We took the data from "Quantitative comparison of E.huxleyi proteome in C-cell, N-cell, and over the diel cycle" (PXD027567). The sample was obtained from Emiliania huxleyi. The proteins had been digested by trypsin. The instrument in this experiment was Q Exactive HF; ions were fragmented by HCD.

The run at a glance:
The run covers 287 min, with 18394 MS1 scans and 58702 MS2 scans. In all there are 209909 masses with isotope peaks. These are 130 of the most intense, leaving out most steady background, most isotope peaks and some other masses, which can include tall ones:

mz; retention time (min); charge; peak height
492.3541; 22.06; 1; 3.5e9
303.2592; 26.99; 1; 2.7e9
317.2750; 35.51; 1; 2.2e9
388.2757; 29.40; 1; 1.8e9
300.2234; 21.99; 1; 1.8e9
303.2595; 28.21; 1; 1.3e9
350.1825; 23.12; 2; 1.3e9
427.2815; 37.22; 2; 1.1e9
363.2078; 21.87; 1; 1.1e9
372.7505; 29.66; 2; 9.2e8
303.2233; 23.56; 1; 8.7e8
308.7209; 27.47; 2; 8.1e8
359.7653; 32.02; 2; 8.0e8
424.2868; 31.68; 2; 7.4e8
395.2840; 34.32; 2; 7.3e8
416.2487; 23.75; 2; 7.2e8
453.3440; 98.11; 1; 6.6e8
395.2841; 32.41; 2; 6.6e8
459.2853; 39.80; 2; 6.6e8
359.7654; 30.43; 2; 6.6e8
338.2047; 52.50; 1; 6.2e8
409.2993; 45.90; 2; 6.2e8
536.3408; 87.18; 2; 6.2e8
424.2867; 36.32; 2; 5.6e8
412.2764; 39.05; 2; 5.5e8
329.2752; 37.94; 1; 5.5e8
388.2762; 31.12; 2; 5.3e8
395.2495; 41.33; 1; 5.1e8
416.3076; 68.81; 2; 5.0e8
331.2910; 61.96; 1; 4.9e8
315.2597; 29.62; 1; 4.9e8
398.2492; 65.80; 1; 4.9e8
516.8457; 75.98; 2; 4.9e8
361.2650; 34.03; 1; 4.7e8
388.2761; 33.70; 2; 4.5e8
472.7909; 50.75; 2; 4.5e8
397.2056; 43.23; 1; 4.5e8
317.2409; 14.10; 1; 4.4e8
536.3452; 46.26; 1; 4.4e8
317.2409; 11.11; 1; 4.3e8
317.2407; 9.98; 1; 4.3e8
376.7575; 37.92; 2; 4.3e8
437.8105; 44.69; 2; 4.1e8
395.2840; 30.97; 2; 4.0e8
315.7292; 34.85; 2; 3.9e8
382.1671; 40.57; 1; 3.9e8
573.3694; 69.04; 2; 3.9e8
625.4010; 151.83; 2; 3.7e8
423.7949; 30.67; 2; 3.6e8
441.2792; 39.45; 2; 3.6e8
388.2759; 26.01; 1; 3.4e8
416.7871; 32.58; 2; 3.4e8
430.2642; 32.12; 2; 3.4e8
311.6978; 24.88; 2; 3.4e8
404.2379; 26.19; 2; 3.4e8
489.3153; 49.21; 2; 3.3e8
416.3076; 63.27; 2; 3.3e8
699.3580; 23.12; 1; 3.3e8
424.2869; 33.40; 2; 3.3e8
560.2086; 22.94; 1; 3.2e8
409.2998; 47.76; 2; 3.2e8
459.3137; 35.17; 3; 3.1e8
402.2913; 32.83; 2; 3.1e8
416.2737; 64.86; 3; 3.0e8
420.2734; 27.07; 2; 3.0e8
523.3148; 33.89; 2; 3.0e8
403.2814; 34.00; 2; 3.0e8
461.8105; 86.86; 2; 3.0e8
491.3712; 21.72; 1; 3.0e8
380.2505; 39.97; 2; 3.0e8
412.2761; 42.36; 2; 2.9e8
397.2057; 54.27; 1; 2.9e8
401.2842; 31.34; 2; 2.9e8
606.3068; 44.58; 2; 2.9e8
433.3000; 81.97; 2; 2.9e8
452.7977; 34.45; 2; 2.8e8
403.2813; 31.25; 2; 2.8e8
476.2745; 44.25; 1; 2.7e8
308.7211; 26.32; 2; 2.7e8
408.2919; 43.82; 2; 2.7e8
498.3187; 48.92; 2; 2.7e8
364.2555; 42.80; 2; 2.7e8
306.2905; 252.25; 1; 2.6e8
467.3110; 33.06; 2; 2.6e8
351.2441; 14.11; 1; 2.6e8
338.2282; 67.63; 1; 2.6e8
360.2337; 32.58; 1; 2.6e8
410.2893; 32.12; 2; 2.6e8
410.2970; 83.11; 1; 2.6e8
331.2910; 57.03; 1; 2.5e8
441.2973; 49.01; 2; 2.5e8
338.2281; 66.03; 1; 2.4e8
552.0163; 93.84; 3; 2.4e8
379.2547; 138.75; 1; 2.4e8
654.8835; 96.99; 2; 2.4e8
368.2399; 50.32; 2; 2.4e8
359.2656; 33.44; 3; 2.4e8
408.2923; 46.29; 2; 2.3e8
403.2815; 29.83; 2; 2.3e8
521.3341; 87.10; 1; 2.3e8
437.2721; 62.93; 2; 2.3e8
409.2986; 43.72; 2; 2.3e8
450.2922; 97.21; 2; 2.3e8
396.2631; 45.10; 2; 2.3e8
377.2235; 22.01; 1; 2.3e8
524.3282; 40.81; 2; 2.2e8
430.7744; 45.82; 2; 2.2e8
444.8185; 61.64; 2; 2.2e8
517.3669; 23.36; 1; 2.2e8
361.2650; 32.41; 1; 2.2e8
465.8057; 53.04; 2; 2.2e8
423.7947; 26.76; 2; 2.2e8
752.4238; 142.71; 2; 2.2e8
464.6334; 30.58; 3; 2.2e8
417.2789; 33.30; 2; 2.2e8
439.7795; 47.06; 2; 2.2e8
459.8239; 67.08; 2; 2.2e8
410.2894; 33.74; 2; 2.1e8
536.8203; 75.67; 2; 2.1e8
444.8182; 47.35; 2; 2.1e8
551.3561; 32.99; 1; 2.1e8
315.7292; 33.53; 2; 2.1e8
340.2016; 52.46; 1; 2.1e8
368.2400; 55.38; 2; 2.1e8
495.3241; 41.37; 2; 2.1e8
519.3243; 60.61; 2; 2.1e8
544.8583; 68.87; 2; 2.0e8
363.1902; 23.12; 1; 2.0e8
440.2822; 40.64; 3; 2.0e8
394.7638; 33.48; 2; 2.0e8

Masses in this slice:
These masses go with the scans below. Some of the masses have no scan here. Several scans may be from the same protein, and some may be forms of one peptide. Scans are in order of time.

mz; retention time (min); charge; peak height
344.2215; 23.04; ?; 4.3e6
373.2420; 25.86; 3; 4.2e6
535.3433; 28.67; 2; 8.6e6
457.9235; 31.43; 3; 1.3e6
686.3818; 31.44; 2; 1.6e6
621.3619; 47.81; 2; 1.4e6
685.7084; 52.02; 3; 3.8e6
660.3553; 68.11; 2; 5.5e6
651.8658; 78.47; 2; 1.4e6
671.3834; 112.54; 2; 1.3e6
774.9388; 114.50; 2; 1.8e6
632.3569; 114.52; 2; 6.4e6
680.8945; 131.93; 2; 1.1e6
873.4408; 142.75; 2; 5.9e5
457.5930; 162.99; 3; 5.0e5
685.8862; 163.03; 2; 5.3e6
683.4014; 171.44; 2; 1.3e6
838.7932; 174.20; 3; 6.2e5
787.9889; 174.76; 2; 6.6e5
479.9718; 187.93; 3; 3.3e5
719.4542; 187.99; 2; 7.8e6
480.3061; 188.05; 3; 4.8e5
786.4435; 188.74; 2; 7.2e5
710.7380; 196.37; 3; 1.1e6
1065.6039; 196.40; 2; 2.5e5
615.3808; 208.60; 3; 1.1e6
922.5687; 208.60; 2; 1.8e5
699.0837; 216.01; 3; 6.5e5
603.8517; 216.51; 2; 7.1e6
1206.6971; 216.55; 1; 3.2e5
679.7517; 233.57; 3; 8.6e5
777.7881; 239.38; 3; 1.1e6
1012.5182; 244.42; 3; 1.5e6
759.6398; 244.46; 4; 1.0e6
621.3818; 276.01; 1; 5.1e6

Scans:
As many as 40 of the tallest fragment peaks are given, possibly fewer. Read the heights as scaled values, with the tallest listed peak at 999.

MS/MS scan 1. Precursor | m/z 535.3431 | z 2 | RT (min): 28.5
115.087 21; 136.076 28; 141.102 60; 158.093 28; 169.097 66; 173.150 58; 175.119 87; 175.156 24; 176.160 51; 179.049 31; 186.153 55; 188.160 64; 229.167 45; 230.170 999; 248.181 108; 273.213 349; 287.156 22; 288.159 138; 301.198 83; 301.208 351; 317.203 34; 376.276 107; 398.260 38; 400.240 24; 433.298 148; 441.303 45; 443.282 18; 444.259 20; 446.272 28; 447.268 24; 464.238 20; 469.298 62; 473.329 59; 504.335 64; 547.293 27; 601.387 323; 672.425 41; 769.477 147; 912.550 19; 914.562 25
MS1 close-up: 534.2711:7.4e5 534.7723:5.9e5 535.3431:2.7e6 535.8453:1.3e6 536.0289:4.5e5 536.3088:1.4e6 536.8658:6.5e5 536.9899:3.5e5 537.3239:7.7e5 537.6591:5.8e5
Candidates, best first:
1. [+229.1629]-APAPAGK[+229.1629] 0.99
Explained peaks: internal PA-CO at 141.102, internal PA at 169.097, cleaved tag at 230.170, a1+ at 273.213, y4++ at 301.198, b1+ at 301.208, y1+ at 376.276, b2+ at 398.260, y2+ at 433.298, a3+ at 441.303, b3+ at 469.298, y3+ at 504.335, y4+ at 601.387, y5+ at 672.425, y6+ at 769.477

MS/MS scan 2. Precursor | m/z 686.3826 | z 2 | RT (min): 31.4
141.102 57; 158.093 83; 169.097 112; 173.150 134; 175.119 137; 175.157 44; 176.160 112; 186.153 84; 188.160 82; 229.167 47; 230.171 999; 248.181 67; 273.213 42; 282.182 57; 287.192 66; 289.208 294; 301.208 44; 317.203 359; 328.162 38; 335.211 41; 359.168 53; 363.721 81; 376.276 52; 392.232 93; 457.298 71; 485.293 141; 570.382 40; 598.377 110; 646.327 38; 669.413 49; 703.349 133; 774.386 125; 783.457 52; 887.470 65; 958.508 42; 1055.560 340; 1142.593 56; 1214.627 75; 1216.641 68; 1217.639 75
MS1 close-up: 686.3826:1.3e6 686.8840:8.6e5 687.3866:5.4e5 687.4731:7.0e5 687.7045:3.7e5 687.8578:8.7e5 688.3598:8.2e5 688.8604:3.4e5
Candidates, best first:
1. [+229.1629]-SPALAGGAAAGGSR 0.99
Explained peaks: internal PA-CO at 141.102, y1-NH3+ at 158.093, internal PA at 169.097, y1+ at 175.119, cleaved tag at 230.171, internal PAL at 282.182, a1+ at 289.208, b1+ at 317.203, y4-NH3+ at 359.168, a3+ at 457.298, b3+ at 485.293, a4+ at 570.382, b4+ at 598.377, y8+ at 646.327, b5+ at 669.413, y9+ at 703.349, y10+ at 774.386, b7+ at 783.457, y11+ at 887.470, y12+ at 958.508, y13+ at 1055.560

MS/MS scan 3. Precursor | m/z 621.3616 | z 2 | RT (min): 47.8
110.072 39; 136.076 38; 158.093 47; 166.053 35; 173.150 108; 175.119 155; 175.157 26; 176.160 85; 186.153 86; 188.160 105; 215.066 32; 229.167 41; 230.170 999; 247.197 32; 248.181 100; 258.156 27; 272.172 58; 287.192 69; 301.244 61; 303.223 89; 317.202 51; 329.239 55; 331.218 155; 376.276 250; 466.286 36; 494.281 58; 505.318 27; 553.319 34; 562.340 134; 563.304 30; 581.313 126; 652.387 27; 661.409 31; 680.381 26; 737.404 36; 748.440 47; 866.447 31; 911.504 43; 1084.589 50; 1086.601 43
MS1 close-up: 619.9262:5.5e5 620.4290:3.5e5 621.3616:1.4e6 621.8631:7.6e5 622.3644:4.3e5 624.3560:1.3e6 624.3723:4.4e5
Candidates, best first:
1. [+229.1629]-TYSVGEK[+229.1629] 0.99
Explained peaks: immonium Y at 136.076, cleaved tag at 230.170, a1+ at 303.223, b1+ at 331.218, y1+ at 376.276, a2+ at 466.286, b2+ at 494.281, y2+ at 505.318, a3+ at 553.319, y3+ at 562.340, b3-H2O+ at 563.304, b3+ at 581.313, a4+ at 652.387, y4+ at 661.409, b4+ at 680.381, b5+ at 737.404, y5+ at 748.440, b6+ at 866.447, y6+ at 911.504

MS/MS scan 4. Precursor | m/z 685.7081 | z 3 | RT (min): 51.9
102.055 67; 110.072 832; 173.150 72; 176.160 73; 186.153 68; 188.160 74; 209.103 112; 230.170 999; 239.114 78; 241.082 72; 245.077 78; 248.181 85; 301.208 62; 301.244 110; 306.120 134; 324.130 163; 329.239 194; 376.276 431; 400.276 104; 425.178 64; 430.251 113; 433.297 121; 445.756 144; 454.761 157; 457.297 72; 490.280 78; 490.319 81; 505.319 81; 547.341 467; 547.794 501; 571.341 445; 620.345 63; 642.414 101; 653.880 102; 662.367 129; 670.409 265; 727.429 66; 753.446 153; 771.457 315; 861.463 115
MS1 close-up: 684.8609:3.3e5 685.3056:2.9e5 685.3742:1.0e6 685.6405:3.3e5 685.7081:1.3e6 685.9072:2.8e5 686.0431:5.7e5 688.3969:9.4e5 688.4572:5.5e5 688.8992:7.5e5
Candidates, best first:
1. [+229.1629]-VAGNVTHADVAQDGGGK[+229.1629] as its M+1 isotope 0.99
Explained peaks: immonium H at 110.072, internal HA at 209.103, cleaved tag at 230.170, internal TH at 239.114, a1+ at 301.244, internal HAD at 324.130, b1+ at 329.239, y1+ at 376.276, b2+ at 400.276, internal THAD at 425.178, y2+ at 433.297, b7-H2O++ at 445.756, b7++ at 454.761, b3+ at 457.297, b8++ at 490.280, y3+ at 490.319, y4+ at 547.341, b9++ at 547.794, b4+ at 571.341, a5+ at 642.414, y5+ at 662.367, b5+ at 670.409, b6-H2O+ at 753.446, b6+ at 771.457, y7+ at 861.463

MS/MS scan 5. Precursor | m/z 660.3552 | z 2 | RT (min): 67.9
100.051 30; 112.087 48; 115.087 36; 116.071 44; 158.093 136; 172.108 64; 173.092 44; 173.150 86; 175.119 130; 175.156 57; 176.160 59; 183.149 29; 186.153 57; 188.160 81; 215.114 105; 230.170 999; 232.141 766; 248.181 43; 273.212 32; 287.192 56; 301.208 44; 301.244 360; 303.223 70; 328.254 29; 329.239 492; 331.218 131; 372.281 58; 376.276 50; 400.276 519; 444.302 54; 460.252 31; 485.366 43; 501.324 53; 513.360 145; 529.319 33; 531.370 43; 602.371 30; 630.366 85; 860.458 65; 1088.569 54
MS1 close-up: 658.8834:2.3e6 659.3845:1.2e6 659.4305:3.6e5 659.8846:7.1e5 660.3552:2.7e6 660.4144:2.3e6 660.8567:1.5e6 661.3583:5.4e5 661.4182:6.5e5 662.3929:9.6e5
Candidates, best first:
1. [+229.1629]-TLGETELDGR 0.99
Explained peaks: immonium R-NH3 at 112.087, y1-NH3+ at 158.093, y1+ at 175.119, y2-NH3+ at 215.114, cleaved tag at 230.170, y2+ at 232.141, a1+ at 303.223, b1+ at 331.218, b2+ at 444.302, y4+ at 460.252, b3+ at 501.324, a4+ at 602.371, b4+ at 630.366, b6+ at 860.458, b8+ at 1088.569

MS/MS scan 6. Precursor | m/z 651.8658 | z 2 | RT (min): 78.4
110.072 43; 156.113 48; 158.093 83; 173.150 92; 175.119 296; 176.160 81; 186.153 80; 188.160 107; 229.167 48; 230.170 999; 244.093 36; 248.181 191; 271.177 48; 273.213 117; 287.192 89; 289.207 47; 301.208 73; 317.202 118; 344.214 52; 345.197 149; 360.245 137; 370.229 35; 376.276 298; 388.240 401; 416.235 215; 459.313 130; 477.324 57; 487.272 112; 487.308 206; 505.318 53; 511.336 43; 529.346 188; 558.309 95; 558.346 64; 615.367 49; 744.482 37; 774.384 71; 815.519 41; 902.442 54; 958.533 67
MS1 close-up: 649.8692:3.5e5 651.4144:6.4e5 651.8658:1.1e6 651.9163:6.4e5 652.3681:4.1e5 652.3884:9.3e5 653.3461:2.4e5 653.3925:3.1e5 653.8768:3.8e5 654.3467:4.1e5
Candidates, best first:
1. [+229.1629]-DAAATDQLLR 0.99
Explained peaks: y1-NH3+ at 158.093, y1+ at 175.119, cleaved tag at 230.170, y2-NH3+ at 271.177, a1+ at 317.202, b1+ at 345.197, a2+ at 388.240, b2+ at 416.235, b3+ at 487.272, y4-H2O+ at 511.336, y4+ at 529.346, b4+ at 558.309, b6+ at 774.384, b7+ at 902.442, y9+ at 958.533

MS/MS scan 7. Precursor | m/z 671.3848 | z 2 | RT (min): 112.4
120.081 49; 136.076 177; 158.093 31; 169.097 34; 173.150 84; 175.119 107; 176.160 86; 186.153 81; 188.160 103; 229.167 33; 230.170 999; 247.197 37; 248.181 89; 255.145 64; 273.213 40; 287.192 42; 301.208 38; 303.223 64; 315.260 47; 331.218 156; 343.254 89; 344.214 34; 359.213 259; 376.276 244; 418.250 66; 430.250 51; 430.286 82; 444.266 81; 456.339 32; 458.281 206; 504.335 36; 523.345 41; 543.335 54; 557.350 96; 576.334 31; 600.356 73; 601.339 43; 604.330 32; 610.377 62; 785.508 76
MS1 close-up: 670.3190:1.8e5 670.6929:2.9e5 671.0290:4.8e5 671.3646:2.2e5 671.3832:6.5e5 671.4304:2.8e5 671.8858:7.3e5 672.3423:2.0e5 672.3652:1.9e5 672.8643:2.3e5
Candidates, best first:
1. [+229.1629]-TSWQSFK[+229.1629] 0.99
Explained peaks: immonium F at 120.081, cleaved tag at 230.170, a1+ at 303.223, b1+ at 331.218, y1+ at 376.276, b2+ at 418.250, y2+ at 523.345, a3+ at 576.334, b3+ at 604.330, y3+ at 610.377

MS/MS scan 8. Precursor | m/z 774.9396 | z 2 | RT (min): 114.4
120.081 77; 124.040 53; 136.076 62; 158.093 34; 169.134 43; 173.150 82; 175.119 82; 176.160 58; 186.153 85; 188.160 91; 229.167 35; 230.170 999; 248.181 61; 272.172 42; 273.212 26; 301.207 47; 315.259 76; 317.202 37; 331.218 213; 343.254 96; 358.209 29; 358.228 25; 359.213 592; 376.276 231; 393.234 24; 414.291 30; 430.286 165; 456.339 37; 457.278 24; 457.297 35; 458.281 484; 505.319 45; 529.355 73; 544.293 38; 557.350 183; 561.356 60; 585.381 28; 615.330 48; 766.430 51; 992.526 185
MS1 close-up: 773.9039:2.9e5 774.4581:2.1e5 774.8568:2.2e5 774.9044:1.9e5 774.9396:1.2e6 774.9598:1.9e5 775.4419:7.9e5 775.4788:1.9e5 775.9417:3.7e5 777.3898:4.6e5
Candidates, best first: unassigned

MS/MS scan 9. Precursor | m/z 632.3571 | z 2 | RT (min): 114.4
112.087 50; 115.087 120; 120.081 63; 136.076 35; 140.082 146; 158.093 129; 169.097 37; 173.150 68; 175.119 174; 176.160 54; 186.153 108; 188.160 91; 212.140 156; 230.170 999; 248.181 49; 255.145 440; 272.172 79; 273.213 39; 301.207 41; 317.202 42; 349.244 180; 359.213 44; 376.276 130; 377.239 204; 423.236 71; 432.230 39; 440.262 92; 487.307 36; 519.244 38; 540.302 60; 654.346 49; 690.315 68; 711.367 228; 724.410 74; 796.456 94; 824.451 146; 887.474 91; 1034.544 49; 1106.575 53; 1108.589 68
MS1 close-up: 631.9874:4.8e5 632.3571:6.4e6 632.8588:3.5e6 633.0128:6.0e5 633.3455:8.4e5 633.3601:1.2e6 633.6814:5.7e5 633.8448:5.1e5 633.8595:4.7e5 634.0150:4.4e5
Candidates, best first:
1. [+229.1629]-FYGGGLPAPR 0.99
Explained peaks: immonium R-NH3 at 112.087, immonium F at 120.081, immonium Y at 136.076, y1-NH3+ at 158.093, internal PA at 169.097, y1+ at 175.119, cleaved tag at 230.170, y2-NH3+ at 255.145, y2+ at 272.172, a1+ at 349.244, b1+ at 377.239, y4-NH3+ at 423.236, y4+ at 440.262, b2+ at 540.302, b4+ at 654.346, b5+ at 711.367, y8+ at 724.410, a6+ at 796.456, b6+ at 824.451, y9+ at 887.474

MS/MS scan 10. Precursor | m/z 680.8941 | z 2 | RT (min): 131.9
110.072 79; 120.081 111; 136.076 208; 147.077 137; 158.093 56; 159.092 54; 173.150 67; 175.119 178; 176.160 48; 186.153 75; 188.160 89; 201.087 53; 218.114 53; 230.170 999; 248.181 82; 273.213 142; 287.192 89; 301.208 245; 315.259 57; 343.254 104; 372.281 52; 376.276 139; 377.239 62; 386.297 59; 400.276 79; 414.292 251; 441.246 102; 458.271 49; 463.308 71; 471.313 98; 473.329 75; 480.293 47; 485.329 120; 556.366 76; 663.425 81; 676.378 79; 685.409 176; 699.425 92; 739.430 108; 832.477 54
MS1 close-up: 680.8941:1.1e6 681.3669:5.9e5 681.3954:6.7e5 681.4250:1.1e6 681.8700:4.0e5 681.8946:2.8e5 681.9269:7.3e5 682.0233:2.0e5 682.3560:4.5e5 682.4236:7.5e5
Candidates, best first:
1. [+229.1629]-ALAAEFAPSVR 0.99
Explained peaks: immonium F at 120.081, y1-NH3+ at 158.093, y1+ at 175.119, cleaved tag at 230.170, a1+ at 273.213, b1+ at 301.208, a2+ at 386.297, b2+ at 414.292, y4-NH3+ at 441.246, y4+ at 458.271, b3+ at 485.329, b4+ at 556.366, y6+ at 676.378, b5+ at 685.409, b6+ at 832.477

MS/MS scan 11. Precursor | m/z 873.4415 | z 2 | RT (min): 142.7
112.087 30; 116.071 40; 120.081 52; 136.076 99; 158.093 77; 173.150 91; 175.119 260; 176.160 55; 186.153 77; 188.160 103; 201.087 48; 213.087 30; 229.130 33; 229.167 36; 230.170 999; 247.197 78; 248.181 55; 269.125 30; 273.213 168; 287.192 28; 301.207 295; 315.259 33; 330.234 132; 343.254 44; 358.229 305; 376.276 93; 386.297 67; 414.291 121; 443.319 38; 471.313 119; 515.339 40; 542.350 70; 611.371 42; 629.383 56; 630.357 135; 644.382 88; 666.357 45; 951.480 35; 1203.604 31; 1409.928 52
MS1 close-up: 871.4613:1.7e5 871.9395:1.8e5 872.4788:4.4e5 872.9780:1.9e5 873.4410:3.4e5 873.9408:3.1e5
Candidates, best first:
1. [+229.1629]-AITEFC[+57.0215]ETYGVAR 0.99
Explained peaks: immonium R-NH3 at 112.087, immonium F at 120.081, immonium Y at 136.076, y1-NH3+ at 158.093, y1+ at 175.119, y2-NH3+ at 229.130, cleaved tag at 230.170, a1+ at 273.213, b1+ at 301.207, a2+ at 386.297, b2+ at 414.291, b3+ at 515.339, b4+ at 644.382, y6+ at 666.357, b6+ at 951.480

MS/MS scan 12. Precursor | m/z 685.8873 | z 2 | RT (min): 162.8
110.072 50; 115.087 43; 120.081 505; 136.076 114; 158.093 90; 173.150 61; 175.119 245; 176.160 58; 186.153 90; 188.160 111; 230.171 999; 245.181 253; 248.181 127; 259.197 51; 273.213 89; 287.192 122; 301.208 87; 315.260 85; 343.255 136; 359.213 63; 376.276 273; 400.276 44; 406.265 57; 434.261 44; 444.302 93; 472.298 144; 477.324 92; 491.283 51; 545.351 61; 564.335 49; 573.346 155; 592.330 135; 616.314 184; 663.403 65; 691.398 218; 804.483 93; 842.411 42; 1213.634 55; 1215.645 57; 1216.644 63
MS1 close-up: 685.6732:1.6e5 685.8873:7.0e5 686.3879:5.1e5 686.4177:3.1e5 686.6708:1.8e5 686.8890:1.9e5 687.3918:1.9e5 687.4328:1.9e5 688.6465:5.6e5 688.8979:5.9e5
Candidates, best first:
1. [+229.1629]-GFGTVLFGSTR 0.99
Explained peaks: immonium F at 120.081, y1-NH3+ at 158.093, y1+ at 175.119, cleaved tag at 230.171, a1+ at 259.197, b1+ at 287.192, a2+ at 406.265, b2+ at 434.261, b3+ at 491.283, a4+ at 564.335, b4+ at 592.330, a5+ at 663.403, b5+ at 691.398, b6+ at 804.483

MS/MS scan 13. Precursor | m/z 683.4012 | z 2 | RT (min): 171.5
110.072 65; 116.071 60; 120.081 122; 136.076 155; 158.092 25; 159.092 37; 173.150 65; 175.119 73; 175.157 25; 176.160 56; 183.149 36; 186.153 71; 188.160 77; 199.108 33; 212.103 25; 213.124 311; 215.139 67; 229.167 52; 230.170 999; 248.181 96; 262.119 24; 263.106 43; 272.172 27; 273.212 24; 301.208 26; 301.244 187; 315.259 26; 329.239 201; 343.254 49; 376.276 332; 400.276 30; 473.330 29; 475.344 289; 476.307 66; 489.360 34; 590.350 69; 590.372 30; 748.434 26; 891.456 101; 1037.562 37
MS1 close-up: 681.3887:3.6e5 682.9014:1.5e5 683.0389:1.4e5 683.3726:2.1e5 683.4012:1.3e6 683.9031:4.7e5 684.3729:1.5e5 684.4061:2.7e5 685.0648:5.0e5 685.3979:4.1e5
Candidates, best first:
1. [+229.1629]-VFNWDVK[+229.1629] 0.99
Explained peaks: immonium F at 120.081, immonium W at 159.092, cleaved tag at 230.170, a1+ at 301.244, b1+ at 329.239, y1+ at 376.276, y2+ at 475.344, b2+ at 476.307, b3+ at 590.350, y3+ at 590.372, b5+ at 891.456, y6+ at 1037.562

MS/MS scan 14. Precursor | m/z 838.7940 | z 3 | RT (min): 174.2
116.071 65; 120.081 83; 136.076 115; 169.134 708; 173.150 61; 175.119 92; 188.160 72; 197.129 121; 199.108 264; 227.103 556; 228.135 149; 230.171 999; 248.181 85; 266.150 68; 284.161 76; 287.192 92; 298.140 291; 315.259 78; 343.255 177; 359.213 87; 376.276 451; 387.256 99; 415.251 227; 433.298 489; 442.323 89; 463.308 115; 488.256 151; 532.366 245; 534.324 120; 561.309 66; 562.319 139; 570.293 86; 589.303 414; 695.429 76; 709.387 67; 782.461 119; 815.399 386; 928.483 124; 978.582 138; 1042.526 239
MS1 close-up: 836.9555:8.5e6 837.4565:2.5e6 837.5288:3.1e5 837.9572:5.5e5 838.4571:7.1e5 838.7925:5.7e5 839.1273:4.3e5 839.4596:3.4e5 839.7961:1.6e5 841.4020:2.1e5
Candidates, best first:
1. [+229.1629]-EETPELNPVPEAPVSYVGK[+229.1629] as its M+1 isotope 0.99
Explained peaks: immonium Y at 136.076, cleaved tag at 230.171, internal PVS-H2O at 266.150, internal PVS at 284.161, internal PEA at 298.140, b1+ at 359.213, y1+ at 376.276, y2+ at 433.298, b2+ at 488.256, y3+ at 532.366, a3+ at 561.309, b3+ at 589.303, y4+ at 695.429, y5+ at 782.461, b5+ at 815.399, b6+ at 928.483, y7+ at 978.582, b7+ at 1042.526

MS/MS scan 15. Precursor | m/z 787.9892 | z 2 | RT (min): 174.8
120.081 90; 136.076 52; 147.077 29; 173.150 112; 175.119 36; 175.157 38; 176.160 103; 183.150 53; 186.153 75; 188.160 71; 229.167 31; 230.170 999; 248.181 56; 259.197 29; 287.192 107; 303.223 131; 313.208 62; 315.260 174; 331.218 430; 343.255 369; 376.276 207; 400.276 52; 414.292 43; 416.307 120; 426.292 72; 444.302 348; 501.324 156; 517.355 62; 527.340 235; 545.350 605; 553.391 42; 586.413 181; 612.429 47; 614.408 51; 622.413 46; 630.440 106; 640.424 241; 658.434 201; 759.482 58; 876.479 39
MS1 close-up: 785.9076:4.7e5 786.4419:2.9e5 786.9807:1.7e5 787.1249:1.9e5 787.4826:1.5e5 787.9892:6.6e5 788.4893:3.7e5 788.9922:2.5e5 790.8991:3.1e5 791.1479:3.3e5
Candidates, best first:
1. [+229.1629]-LANNSFIPLK[+229.1629] 0.65
Explained peaks: immonium F at 120.081, cleaved tag at 230.170, a1+ at 315.260, b1+ at 343.255, y1+ at 376.276, b2+ at 414.292, y3+ at 586.413, b6+ at 876.479

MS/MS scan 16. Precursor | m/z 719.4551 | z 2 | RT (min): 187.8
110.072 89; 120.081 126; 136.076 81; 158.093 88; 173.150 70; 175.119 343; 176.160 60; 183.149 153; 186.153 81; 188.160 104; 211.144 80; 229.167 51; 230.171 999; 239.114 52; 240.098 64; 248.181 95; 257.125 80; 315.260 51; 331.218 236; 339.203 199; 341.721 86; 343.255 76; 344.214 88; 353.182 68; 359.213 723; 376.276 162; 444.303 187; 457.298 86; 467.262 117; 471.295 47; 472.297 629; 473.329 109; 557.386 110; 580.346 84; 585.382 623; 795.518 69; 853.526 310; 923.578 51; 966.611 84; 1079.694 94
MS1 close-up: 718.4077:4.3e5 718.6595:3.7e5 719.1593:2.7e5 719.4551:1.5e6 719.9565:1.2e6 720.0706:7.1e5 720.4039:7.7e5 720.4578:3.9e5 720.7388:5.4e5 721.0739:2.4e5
Candidates, best first:
1. [+229.1629]-ELIPIQQLVR 0.99
Explained peaks: y1-NH3+ at 158.093, y1+ at 175.119, internal IP-CO at 183.149, internal IP at 211.144, cleaved tag at 230.171, internal QQ at 257.125, a1+ at 331.218, internal PIQ at 339.203, b1+ at 359.213, a2+ at 444.303, internal PIQQ at 467.262, b2+ at 472.297, a3+ at 557.386, internal PIQQL at 580.346, b3+ at 585.382, b5+ at 795.518, y7+ at 853.526, b6+ at 923.578, y8+ at 966.611, y9+ at 1079.694

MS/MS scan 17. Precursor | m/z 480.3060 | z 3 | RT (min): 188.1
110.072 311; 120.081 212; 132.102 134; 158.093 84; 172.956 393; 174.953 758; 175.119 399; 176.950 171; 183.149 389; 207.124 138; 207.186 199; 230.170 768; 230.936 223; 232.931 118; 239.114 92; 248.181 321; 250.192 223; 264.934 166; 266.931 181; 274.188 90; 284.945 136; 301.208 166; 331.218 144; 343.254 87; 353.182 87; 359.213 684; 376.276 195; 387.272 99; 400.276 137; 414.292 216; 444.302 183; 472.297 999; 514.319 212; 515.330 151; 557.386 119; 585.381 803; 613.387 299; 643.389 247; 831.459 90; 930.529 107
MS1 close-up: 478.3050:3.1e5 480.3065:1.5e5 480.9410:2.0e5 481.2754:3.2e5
Candidates, best first:
1. [+229.1629]-ELIPIQQLVR as its M+1 isotope 0.99
Explained peaks: y1-NH3+ at 158.093, y1+ at 175.119, cleaved tag at 230.170, y2+ at 274.188, a1+ at 331.218, b1+ at 359.213, y3+ at 387.272, a2+ at 444.302, b2+ at 472.297, y4+ at 515.330, a3+ at 557.386, b3+ at 585.381, y5+ at 643.389

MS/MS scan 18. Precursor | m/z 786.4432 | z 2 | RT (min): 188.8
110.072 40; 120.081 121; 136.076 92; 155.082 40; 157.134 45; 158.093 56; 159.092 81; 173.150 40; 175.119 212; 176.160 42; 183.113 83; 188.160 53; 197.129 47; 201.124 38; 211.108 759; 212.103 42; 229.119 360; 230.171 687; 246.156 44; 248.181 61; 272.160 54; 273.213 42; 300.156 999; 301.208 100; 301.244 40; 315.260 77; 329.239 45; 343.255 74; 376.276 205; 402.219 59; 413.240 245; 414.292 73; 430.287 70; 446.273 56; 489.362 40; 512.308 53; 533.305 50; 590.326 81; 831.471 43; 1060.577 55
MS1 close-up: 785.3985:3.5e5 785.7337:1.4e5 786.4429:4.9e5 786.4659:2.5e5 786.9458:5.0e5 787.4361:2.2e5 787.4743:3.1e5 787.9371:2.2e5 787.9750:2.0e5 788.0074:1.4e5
Candidates, best first:
1. [+42.0106]-SVAIVGATGAIGSSIAR 0.99
Explained peaks: y1-NH3+ at 158.093, y1+ at 175.119, a2+ at 201.124, b2-H2O+ at 211.108, b2+ at 229.119, y2+ at 246.156, a3+ at 272.160, b3+ at 300.156, b4+ at 413.240, y4+ at 446.273, b5+ at 512.308, y5+ at 533.305, y6+ at 590.326, y9+ at 831.471, y12+ at 1060.577

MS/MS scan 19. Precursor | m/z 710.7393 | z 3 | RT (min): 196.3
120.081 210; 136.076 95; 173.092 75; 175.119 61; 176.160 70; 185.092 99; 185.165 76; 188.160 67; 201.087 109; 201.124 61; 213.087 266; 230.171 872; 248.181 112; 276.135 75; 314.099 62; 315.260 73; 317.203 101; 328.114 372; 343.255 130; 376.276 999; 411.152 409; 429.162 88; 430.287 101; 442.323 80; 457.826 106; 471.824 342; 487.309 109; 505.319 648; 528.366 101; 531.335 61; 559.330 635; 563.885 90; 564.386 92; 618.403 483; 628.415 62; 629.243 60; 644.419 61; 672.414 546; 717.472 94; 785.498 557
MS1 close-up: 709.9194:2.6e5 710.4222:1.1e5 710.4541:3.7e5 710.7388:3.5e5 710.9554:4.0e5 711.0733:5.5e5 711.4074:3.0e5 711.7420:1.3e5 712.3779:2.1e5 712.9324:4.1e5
Candidates, best first:
1. [+229.1629]-SLEILPDDTAEVIEK[+229.1629] 0.99
Explained peaks: internal TA at 173.092, internal PD-CO at 185.092, internal AE at 201.087, internal PD at 213.087, cleaved tag at 230.171, b1+ at 317.203, internal PDD at 328.114, y1+ at 376.276, internal PDDT at 429.162, b2+ at 430.287, y2-H2O+ at 487.309, y2+ at 505.319, a3+ at 531.335, b3+ at 559.330, y3+ at 618.403, internal PDDTAE at 629.243, a4+ at 644.419, b4+ at 672.414, y4+ at 717.472, b5+ at 785.498

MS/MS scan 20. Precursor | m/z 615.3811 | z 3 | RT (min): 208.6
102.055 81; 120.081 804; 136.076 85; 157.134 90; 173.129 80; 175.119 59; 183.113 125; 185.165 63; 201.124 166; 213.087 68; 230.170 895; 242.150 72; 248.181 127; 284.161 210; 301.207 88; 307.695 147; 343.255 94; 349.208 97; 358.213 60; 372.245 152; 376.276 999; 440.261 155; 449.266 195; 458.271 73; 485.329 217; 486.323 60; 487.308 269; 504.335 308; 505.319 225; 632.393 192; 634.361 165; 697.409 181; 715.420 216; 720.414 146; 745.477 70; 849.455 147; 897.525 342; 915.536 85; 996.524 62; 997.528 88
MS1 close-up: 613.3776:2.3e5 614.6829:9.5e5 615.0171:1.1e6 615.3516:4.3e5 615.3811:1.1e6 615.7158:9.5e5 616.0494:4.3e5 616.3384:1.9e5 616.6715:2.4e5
Candidates, best first:
1. [+229.1629]-AALETLSLALQQK[+229.1629] 0.99
Explained peaks: immonium E at 102.055, internal LS-CO at 173.129, internal LS-H2O at 183.113, internal LS at 201.124, cleaved tag at 230.170, internal LQ at 242.150, b1+ at 301.207, b2+ at 372.245, y1+ at 376.276, b3+ at 485.329, y2-H2O+ at 486.323, y2-NH3+ at 487.308, y2+ at 504.335, y3+ at 632.393, b5-H2O+ at 697.409, b5+ at 715.420, y4+ at 745.477, b7-H2O+ at 897.525, b7+ at 915.536

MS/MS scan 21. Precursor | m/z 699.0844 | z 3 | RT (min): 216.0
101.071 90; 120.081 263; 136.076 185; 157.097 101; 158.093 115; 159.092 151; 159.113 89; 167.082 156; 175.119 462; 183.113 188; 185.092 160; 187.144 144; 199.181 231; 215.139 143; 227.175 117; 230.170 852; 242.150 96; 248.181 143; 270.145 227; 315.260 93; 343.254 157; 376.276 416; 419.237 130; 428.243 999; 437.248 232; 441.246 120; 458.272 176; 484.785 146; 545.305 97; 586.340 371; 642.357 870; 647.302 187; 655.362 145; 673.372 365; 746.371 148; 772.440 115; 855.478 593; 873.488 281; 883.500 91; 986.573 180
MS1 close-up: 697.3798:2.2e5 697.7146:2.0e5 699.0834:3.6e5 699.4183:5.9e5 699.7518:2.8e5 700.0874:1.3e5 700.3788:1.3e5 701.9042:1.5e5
Candidates, best first:
1. [+229.1629]-LGGESVTLLLLQPSPSVR 0.99
Explained peaks: immonium Q at 101.071, internal PS-CO at 157.097, y1-NH3+ at 158.093, internal PS-H2O at 167.082, y1+ at 175.119, internal PS at 185.092, internal TL-CO at 187.144, internal LL-CO at 199.181, internal TL at 215.139, internal LL at 227.175, cleaved tag at 230.170, internal LQ at 242.150, a1+ at 315.260, b1+ at 343.254, y4-NH3+ at 441.246, y4+ at 458.272, y5+ at 545.305, b4+ at 586.340, y6+ at 642.357, b5-H2O+ at 655.362, b5+ at 673.372, b6+ at 772.440, b7-H2O+ at 855.478, b7+ at 873.488, y8+ at 883.500, b8+ at 986.573

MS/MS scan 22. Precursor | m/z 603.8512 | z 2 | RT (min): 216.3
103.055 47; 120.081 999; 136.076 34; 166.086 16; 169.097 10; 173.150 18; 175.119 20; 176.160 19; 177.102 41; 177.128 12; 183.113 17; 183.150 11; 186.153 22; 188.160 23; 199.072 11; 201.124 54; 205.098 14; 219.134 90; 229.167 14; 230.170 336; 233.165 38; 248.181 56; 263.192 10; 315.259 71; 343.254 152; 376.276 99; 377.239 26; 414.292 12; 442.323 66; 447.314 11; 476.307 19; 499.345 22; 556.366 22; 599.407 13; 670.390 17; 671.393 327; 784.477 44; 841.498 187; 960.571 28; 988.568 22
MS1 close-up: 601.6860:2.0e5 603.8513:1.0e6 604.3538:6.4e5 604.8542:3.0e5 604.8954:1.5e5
Candidates, best first:
1. [+229.1629]-IVGGDLGFLS 0.99
Explained peaks: immonium F at 120.081, internal GF-CO at 177.102, y2-H2O+ at 201.124, internal GF at 205.098, y2+ at 219.134, cleaved tag at 230.170, a1+ at 315.259, b1+ at 343.254, b2+ at 442.323, b3+ at 499.345, b4+ at 556.366, b5+ at 671.393, b6+ at 784.477, b7+ at 841.498, a8+ at 960.571, b8+ at 988.568

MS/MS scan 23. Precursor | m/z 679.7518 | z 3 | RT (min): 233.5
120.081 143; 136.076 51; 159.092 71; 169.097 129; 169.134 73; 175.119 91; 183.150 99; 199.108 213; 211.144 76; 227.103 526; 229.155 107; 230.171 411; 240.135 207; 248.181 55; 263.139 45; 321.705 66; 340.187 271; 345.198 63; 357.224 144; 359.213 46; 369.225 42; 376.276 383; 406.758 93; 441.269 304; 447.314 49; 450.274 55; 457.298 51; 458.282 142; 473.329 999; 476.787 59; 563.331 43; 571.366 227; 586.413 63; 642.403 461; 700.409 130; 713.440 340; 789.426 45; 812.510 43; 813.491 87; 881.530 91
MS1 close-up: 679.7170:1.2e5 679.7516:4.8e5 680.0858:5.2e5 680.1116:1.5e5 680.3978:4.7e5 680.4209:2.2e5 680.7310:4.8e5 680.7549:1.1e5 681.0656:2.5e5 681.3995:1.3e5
Candidates, best first:
1. [+229.1629]-DLLAAVSAAAPELLPK[+229.1629] 0.99
Explained peaks: internal AP at 169.097, internal LP-CO at 183.150, internal PE-CO at 199.108, internal LP at 211.144, internal PE at 227.103, cleaved tag at 230.171, internal AAP at 240.135, internal PEL at 340.187, b1+ at 345.198, y1+ at 376.276, b2+ at 458.282, y2+ at 473.329, b3+ at 571.366, y3+ at 586.413, b4+ at 642.403, b5+ at 713.440, b6+ at 812.510, b7-H2O+ at 881.530

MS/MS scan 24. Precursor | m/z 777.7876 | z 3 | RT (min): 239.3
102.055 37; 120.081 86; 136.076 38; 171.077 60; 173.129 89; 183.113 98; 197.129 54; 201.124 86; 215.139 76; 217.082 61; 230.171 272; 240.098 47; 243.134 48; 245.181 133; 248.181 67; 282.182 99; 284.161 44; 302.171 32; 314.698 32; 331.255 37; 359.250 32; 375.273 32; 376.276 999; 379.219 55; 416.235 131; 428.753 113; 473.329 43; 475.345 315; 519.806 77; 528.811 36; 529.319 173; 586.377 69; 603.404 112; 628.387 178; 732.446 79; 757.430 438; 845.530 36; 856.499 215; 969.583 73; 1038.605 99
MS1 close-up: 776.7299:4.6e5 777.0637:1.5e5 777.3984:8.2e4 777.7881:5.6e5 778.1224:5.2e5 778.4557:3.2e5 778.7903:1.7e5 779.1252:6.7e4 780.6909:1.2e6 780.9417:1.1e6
Candidates, best first:
1. [+229.1629]-ADLVEVISLTSELEQVK[+229.1629] 0.99
Explained peaks: immonium E at 102.055, internal IS-CO at 173.129, internal IS-H2O at 183.113, internal LT-H2O at 197.129, internal IS at 201.124, internal LT at 215.139, internal SE at 217.082, cleaved tag at 230.171, internal EL at 243.134, internal SLT-H2O at 284.161, internal SLT at 302.171, y1-NH3+ at 359.250, y1+ at 376.276, b2+ at 416.235, y2+ at 475.345, b3+ at 529.319, y3-NH3+ at 586.377, y3+ at 603.404, b4+ at 628.387, y4+ at 732.446, b5+ at 757.430, y5+ at 845.530, b6+ at 856.499, b7+ at 969.583, b8-H2O+ at 1038.605

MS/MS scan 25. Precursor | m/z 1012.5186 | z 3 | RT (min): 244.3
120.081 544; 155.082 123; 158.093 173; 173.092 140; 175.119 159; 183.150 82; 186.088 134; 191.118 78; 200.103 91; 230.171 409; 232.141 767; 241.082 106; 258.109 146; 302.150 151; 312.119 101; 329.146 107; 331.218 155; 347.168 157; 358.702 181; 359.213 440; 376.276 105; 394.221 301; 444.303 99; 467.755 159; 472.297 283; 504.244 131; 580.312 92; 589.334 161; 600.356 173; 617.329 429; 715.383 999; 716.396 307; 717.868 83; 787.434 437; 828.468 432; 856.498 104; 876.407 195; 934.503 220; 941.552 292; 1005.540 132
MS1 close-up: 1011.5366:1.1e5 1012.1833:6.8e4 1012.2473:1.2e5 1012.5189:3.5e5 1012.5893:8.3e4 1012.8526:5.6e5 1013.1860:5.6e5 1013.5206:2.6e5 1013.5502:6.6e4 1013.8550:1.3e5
Candidates, best first:
1. [+229.1629]-GC[+57.0215]GIVAFATAQEAANAIATLGETELDGR 0.90
Explained peaks: immonium F at 120.081, y1-NH3+ at 158.093, y1+ at 175.119, cleaved tag at 230.171, y2+ at 232.141, internal AQE at 329.146, y3+ at 347.168, b3+ at 504.244, a4+ at 589.334, b4+ at 617.329, b5+ at 716.396, b6+ at 787.434, y8+ at 876.407, b7+ at 934.503, b8+ at 1005.540

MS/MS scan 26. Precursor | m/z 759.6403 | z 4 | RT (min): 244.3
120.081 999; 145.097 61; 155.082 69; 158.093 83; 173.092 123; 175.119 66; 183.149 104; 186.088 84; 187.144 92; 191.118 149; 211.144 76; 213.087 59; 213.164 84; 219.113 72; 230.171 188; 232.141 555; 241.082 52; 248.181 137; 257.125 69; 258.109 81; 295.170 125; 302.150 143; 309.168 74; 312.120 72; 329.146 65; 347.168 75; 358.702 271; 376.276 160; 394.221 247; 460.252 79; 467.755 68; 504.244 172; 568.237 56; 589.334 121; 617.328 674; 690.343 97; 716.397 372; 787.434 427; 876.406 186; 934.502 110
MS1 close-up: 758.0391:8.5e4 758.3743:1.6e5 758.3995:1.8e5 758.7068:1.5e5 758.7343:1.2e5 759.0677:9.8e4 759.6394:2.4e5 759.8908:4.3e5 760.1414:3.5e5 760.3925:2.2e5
Same neutral mass as scan 25, in a different charge state and at about the same time. Shared peaks include that scan's b4+, b5+, b6+, b7+, y1+, y2+, y3+ and y8+.
Candidates, best first:
1. [+229.1629]-GC[+57.0215]GIVAFATAQEAANAIATLGETELDGR 0.90
Explained peaks: immonium F at 120.081, internal AT-CO at 145.097, internal AT-H2O at 155.082, y1-NH3+ at 158.093, internal AT at 173.092, y1+ at 175.119, internal AN at 186.088, internal AF-CO at 191.118, internal AF at 219.113, cleaved tag at 230.171, y2+ at 232.141, internal AAN at 257.125, internal QE at 258.109, internal AQE at 329.146, y3+ at 347.168, y4+ at 460.252, b3+ at 504.244, a4+ at 589.334, b4+ at 617.328, y6+ at 690.343, b5+ at 716.397, b6+ at 787.434, y8+ at 876.406, b7+ at 934.502

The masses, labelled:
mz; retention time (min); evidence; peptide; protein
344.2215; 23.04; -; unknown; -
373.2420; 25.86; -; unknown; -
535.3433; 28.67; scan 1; [+229.1629]-APAPAGK[+229.1629]; Uncharacterized protein (A0A6V2NBL8)
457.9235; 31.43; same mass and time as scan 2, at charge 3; [+229.1629]-SPALAGGAAAGGSR; Uncharacterized protein (A0A6V2NBL8)
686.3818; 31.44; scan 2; [+229.1629]-SPALAGGAAAGGSR; Uncharacterized protein (A0A6V2NBL8)
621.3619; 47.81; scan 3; [+229.1629]-TYSVGEK[+229.1629]; Tudor domain-containing protein (R1FHT0)
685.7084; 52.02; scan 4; [+229.1629]-VAGNVTHADVAQDGGGK[+229.1629] as its M+1 isotope; Uncharacterized protein (A0A6V2NBL8)
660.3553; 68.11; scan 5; [+229.1629]-TLGETELDGR; Uncharacterized protein (A0A6V2NBL8)
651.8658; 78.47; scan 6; [+229.1629]-DAAATDQLLR; ATPase F1/V1/A1 complex alpha/beta subunit nucleotide-binding domain-containing protein (R1D5T6)
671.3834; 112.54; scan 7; [+229.1629]-TSWQSFK[+229.1629]; Tudor domain-containing protein (R1FHT0)
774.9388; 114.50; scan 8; unknown; -
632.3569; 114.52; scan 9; [+229.1629]-FYGGGLPAPR; Uncharacterized protein (A0A6V2NBL8)
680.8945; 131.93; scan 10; [+229.1629]-ALAAEFAPSVR; Short chain dehydrogenase (A0A6T0GGX3)
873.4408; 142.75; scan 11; [+229.1629]-AITEFC[+57.0215]ETYGVAR; Uncharacterized protein (R1BI92)
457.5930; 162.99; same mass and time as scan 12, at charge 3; [+229.1629]-GFGTVLFGSTR; Uncharacterized protein (A0A6V2NBL8)
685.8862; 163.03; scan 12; [+229.1629]-GFGTVLFGSTR; Uncharacterized protein (A0A6V2NBL8)
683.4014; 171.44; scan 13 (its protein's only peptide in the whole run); [+229.1629]-VFNWDVK[+229.1629]; Prefoldin subunit 3 (R1DNI8) (rests on one peptide)
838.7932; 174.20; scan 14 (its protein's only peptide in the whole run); [+229.1629]-EETPELNPVPEAPVSYVGK[+229.1629] as its M+1 isotope; PAS domain-containing protein (R1BEQ9) (rests on one peptide)
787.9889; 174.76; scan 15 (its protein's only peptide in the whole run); [+229.1629]-LANNSFIPLK[+229.1629] (uncertain); secY, if the peptide is right (rests on one peptide)
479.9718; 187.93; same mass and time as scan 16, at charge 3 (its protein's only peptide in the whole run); [+229.1629]-ELIPIQQLVR; Proteasome subunit alpha type (A0A7S3WFZ8) (rests on one peptide)
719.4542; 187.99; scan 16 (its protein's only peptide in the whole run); [+229.1629]-ELIPIQQLVR; Proteasome subunit alpha type (A0A7S3WFZ8) (rests on one peptide)
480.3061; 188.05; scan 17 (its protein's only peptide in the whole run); [+229.1629]-ELIPIQQLVR as its M+1 isotope; Proteasome subunit alpha type (A0A7S3WFZ8) (rests on one peptide)
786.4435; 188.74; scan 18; [+42.0106]-SVAIVGATGAIGSSIAR; Short chain dehydrogenase (A0A6T0GGX3)
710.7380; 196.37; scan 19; [+229.1629]-SLEILPDDTAEVIEK[+229.1629]; Tudor domain-containing protein (R1FHT0)
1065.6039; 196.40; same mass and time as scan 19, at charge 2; [+229.1629]-SLEILPDDTAEVIEK[+229.1629]; Tudor domain-containing protein (R1FHT0)
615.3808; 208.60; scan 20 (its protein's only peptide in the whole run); [+229.1629]-AALETLSLALQQK[+229.1629]; PAS domain-containing protein (R1BEQ9) (rests on one peptide)
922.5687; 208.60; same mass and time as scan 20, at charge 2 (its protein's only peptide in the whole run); [+229.1629]-AALETLSLALQQK[+229.1629]; PAS domain-containing protein (R1BEQ9) (rests on one peptide)
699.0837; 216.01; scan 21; [+229.1629]-LGGESVTLLLLQPSPSVR; ATPase F1/V1/A1 complex alpha/beta subunit nucleotide-binding domain-containing protein (R1D5T6)
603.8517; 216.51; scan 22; [+229.1629]-IVGGDLGFLS; Uncharacterized protein (R1BI92)
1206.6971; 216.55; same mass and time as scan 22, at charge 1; [+229.1629]-IVGGDLGFLS; Uncharacterized protein (R1BI92)
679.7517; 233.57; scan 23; [+229.1629]-DLLAAVSAAAPELLPK[+229.1629]; ATPase F1/V1/A1 complex alpha/beta subunit nucleotide-binding domain-containing protein (R1D5T6)
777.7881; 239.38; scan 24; [+229.1629]-ADLVEVISLTSELEQVK[+229.1629]; Tudor domain-containing protein (R1FHT0)
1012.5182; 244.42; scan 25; [+229.1629]-GC[+57.0215]GIVAFATAQEAANAIATLGETELDGR; Uncharacterized protein (A0A6V2NBL8)
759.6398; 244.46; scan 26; [+229.1629]-GC[+57.0215]GIVAFATAQEAANAIATLGETELDGR; Uncharacterized protein (A0A6V2NBL8)
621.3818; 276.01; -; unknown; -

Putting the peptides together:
- Scans 1, 2, 4, 5, 9, 12, 25 and 26: 7 peptides of Uncharacterized protein (EHUX00137_LOCUS9097, A0A6V2NBL8). These scans cover residues 10-40, 79-106, 159-175 and 178-188 of its 215 residues.
- Scans 3, 7, 19 and 24: 4 peptides of Tudor domain-containing protein (EHUX00137_LOCUS3701, R1FHT0). These scans cover residues 33-49, 65-71, 198-212 and 238-244 of its 289 residues.
- Scans 6, 21 and 23: 3 peptides of ATPase F1/V1/A1 complex alpha/beta subunit nucleotide-binding domain-containing protein (EMIHUDRAFT_107905, R1D5T6). These scans cover residues 336-353 and 599-624 of its 655 residues.
- Scans 10 and 18: 2 peptides of Short chain dehydrogenase (EHUX00137_LOCUS25628, A0A6T0GGX3). These scans cover residues 2-18 and 155-165 of its 237 residues.
- Scans 11 and 22: 2 peptides of Uncharacterized protein (EMIHUDRAFT_61309, R1BI92). These scans cover residues 37-49 and 61-70 of its 70 residues.
- Scans 14 and 20: 2 peptides of PAS domain-containing protein (EMIHUDRAFT_460028, R1BEQ9). These scans cover residues 56-68 and 119-137 of its 350 residues.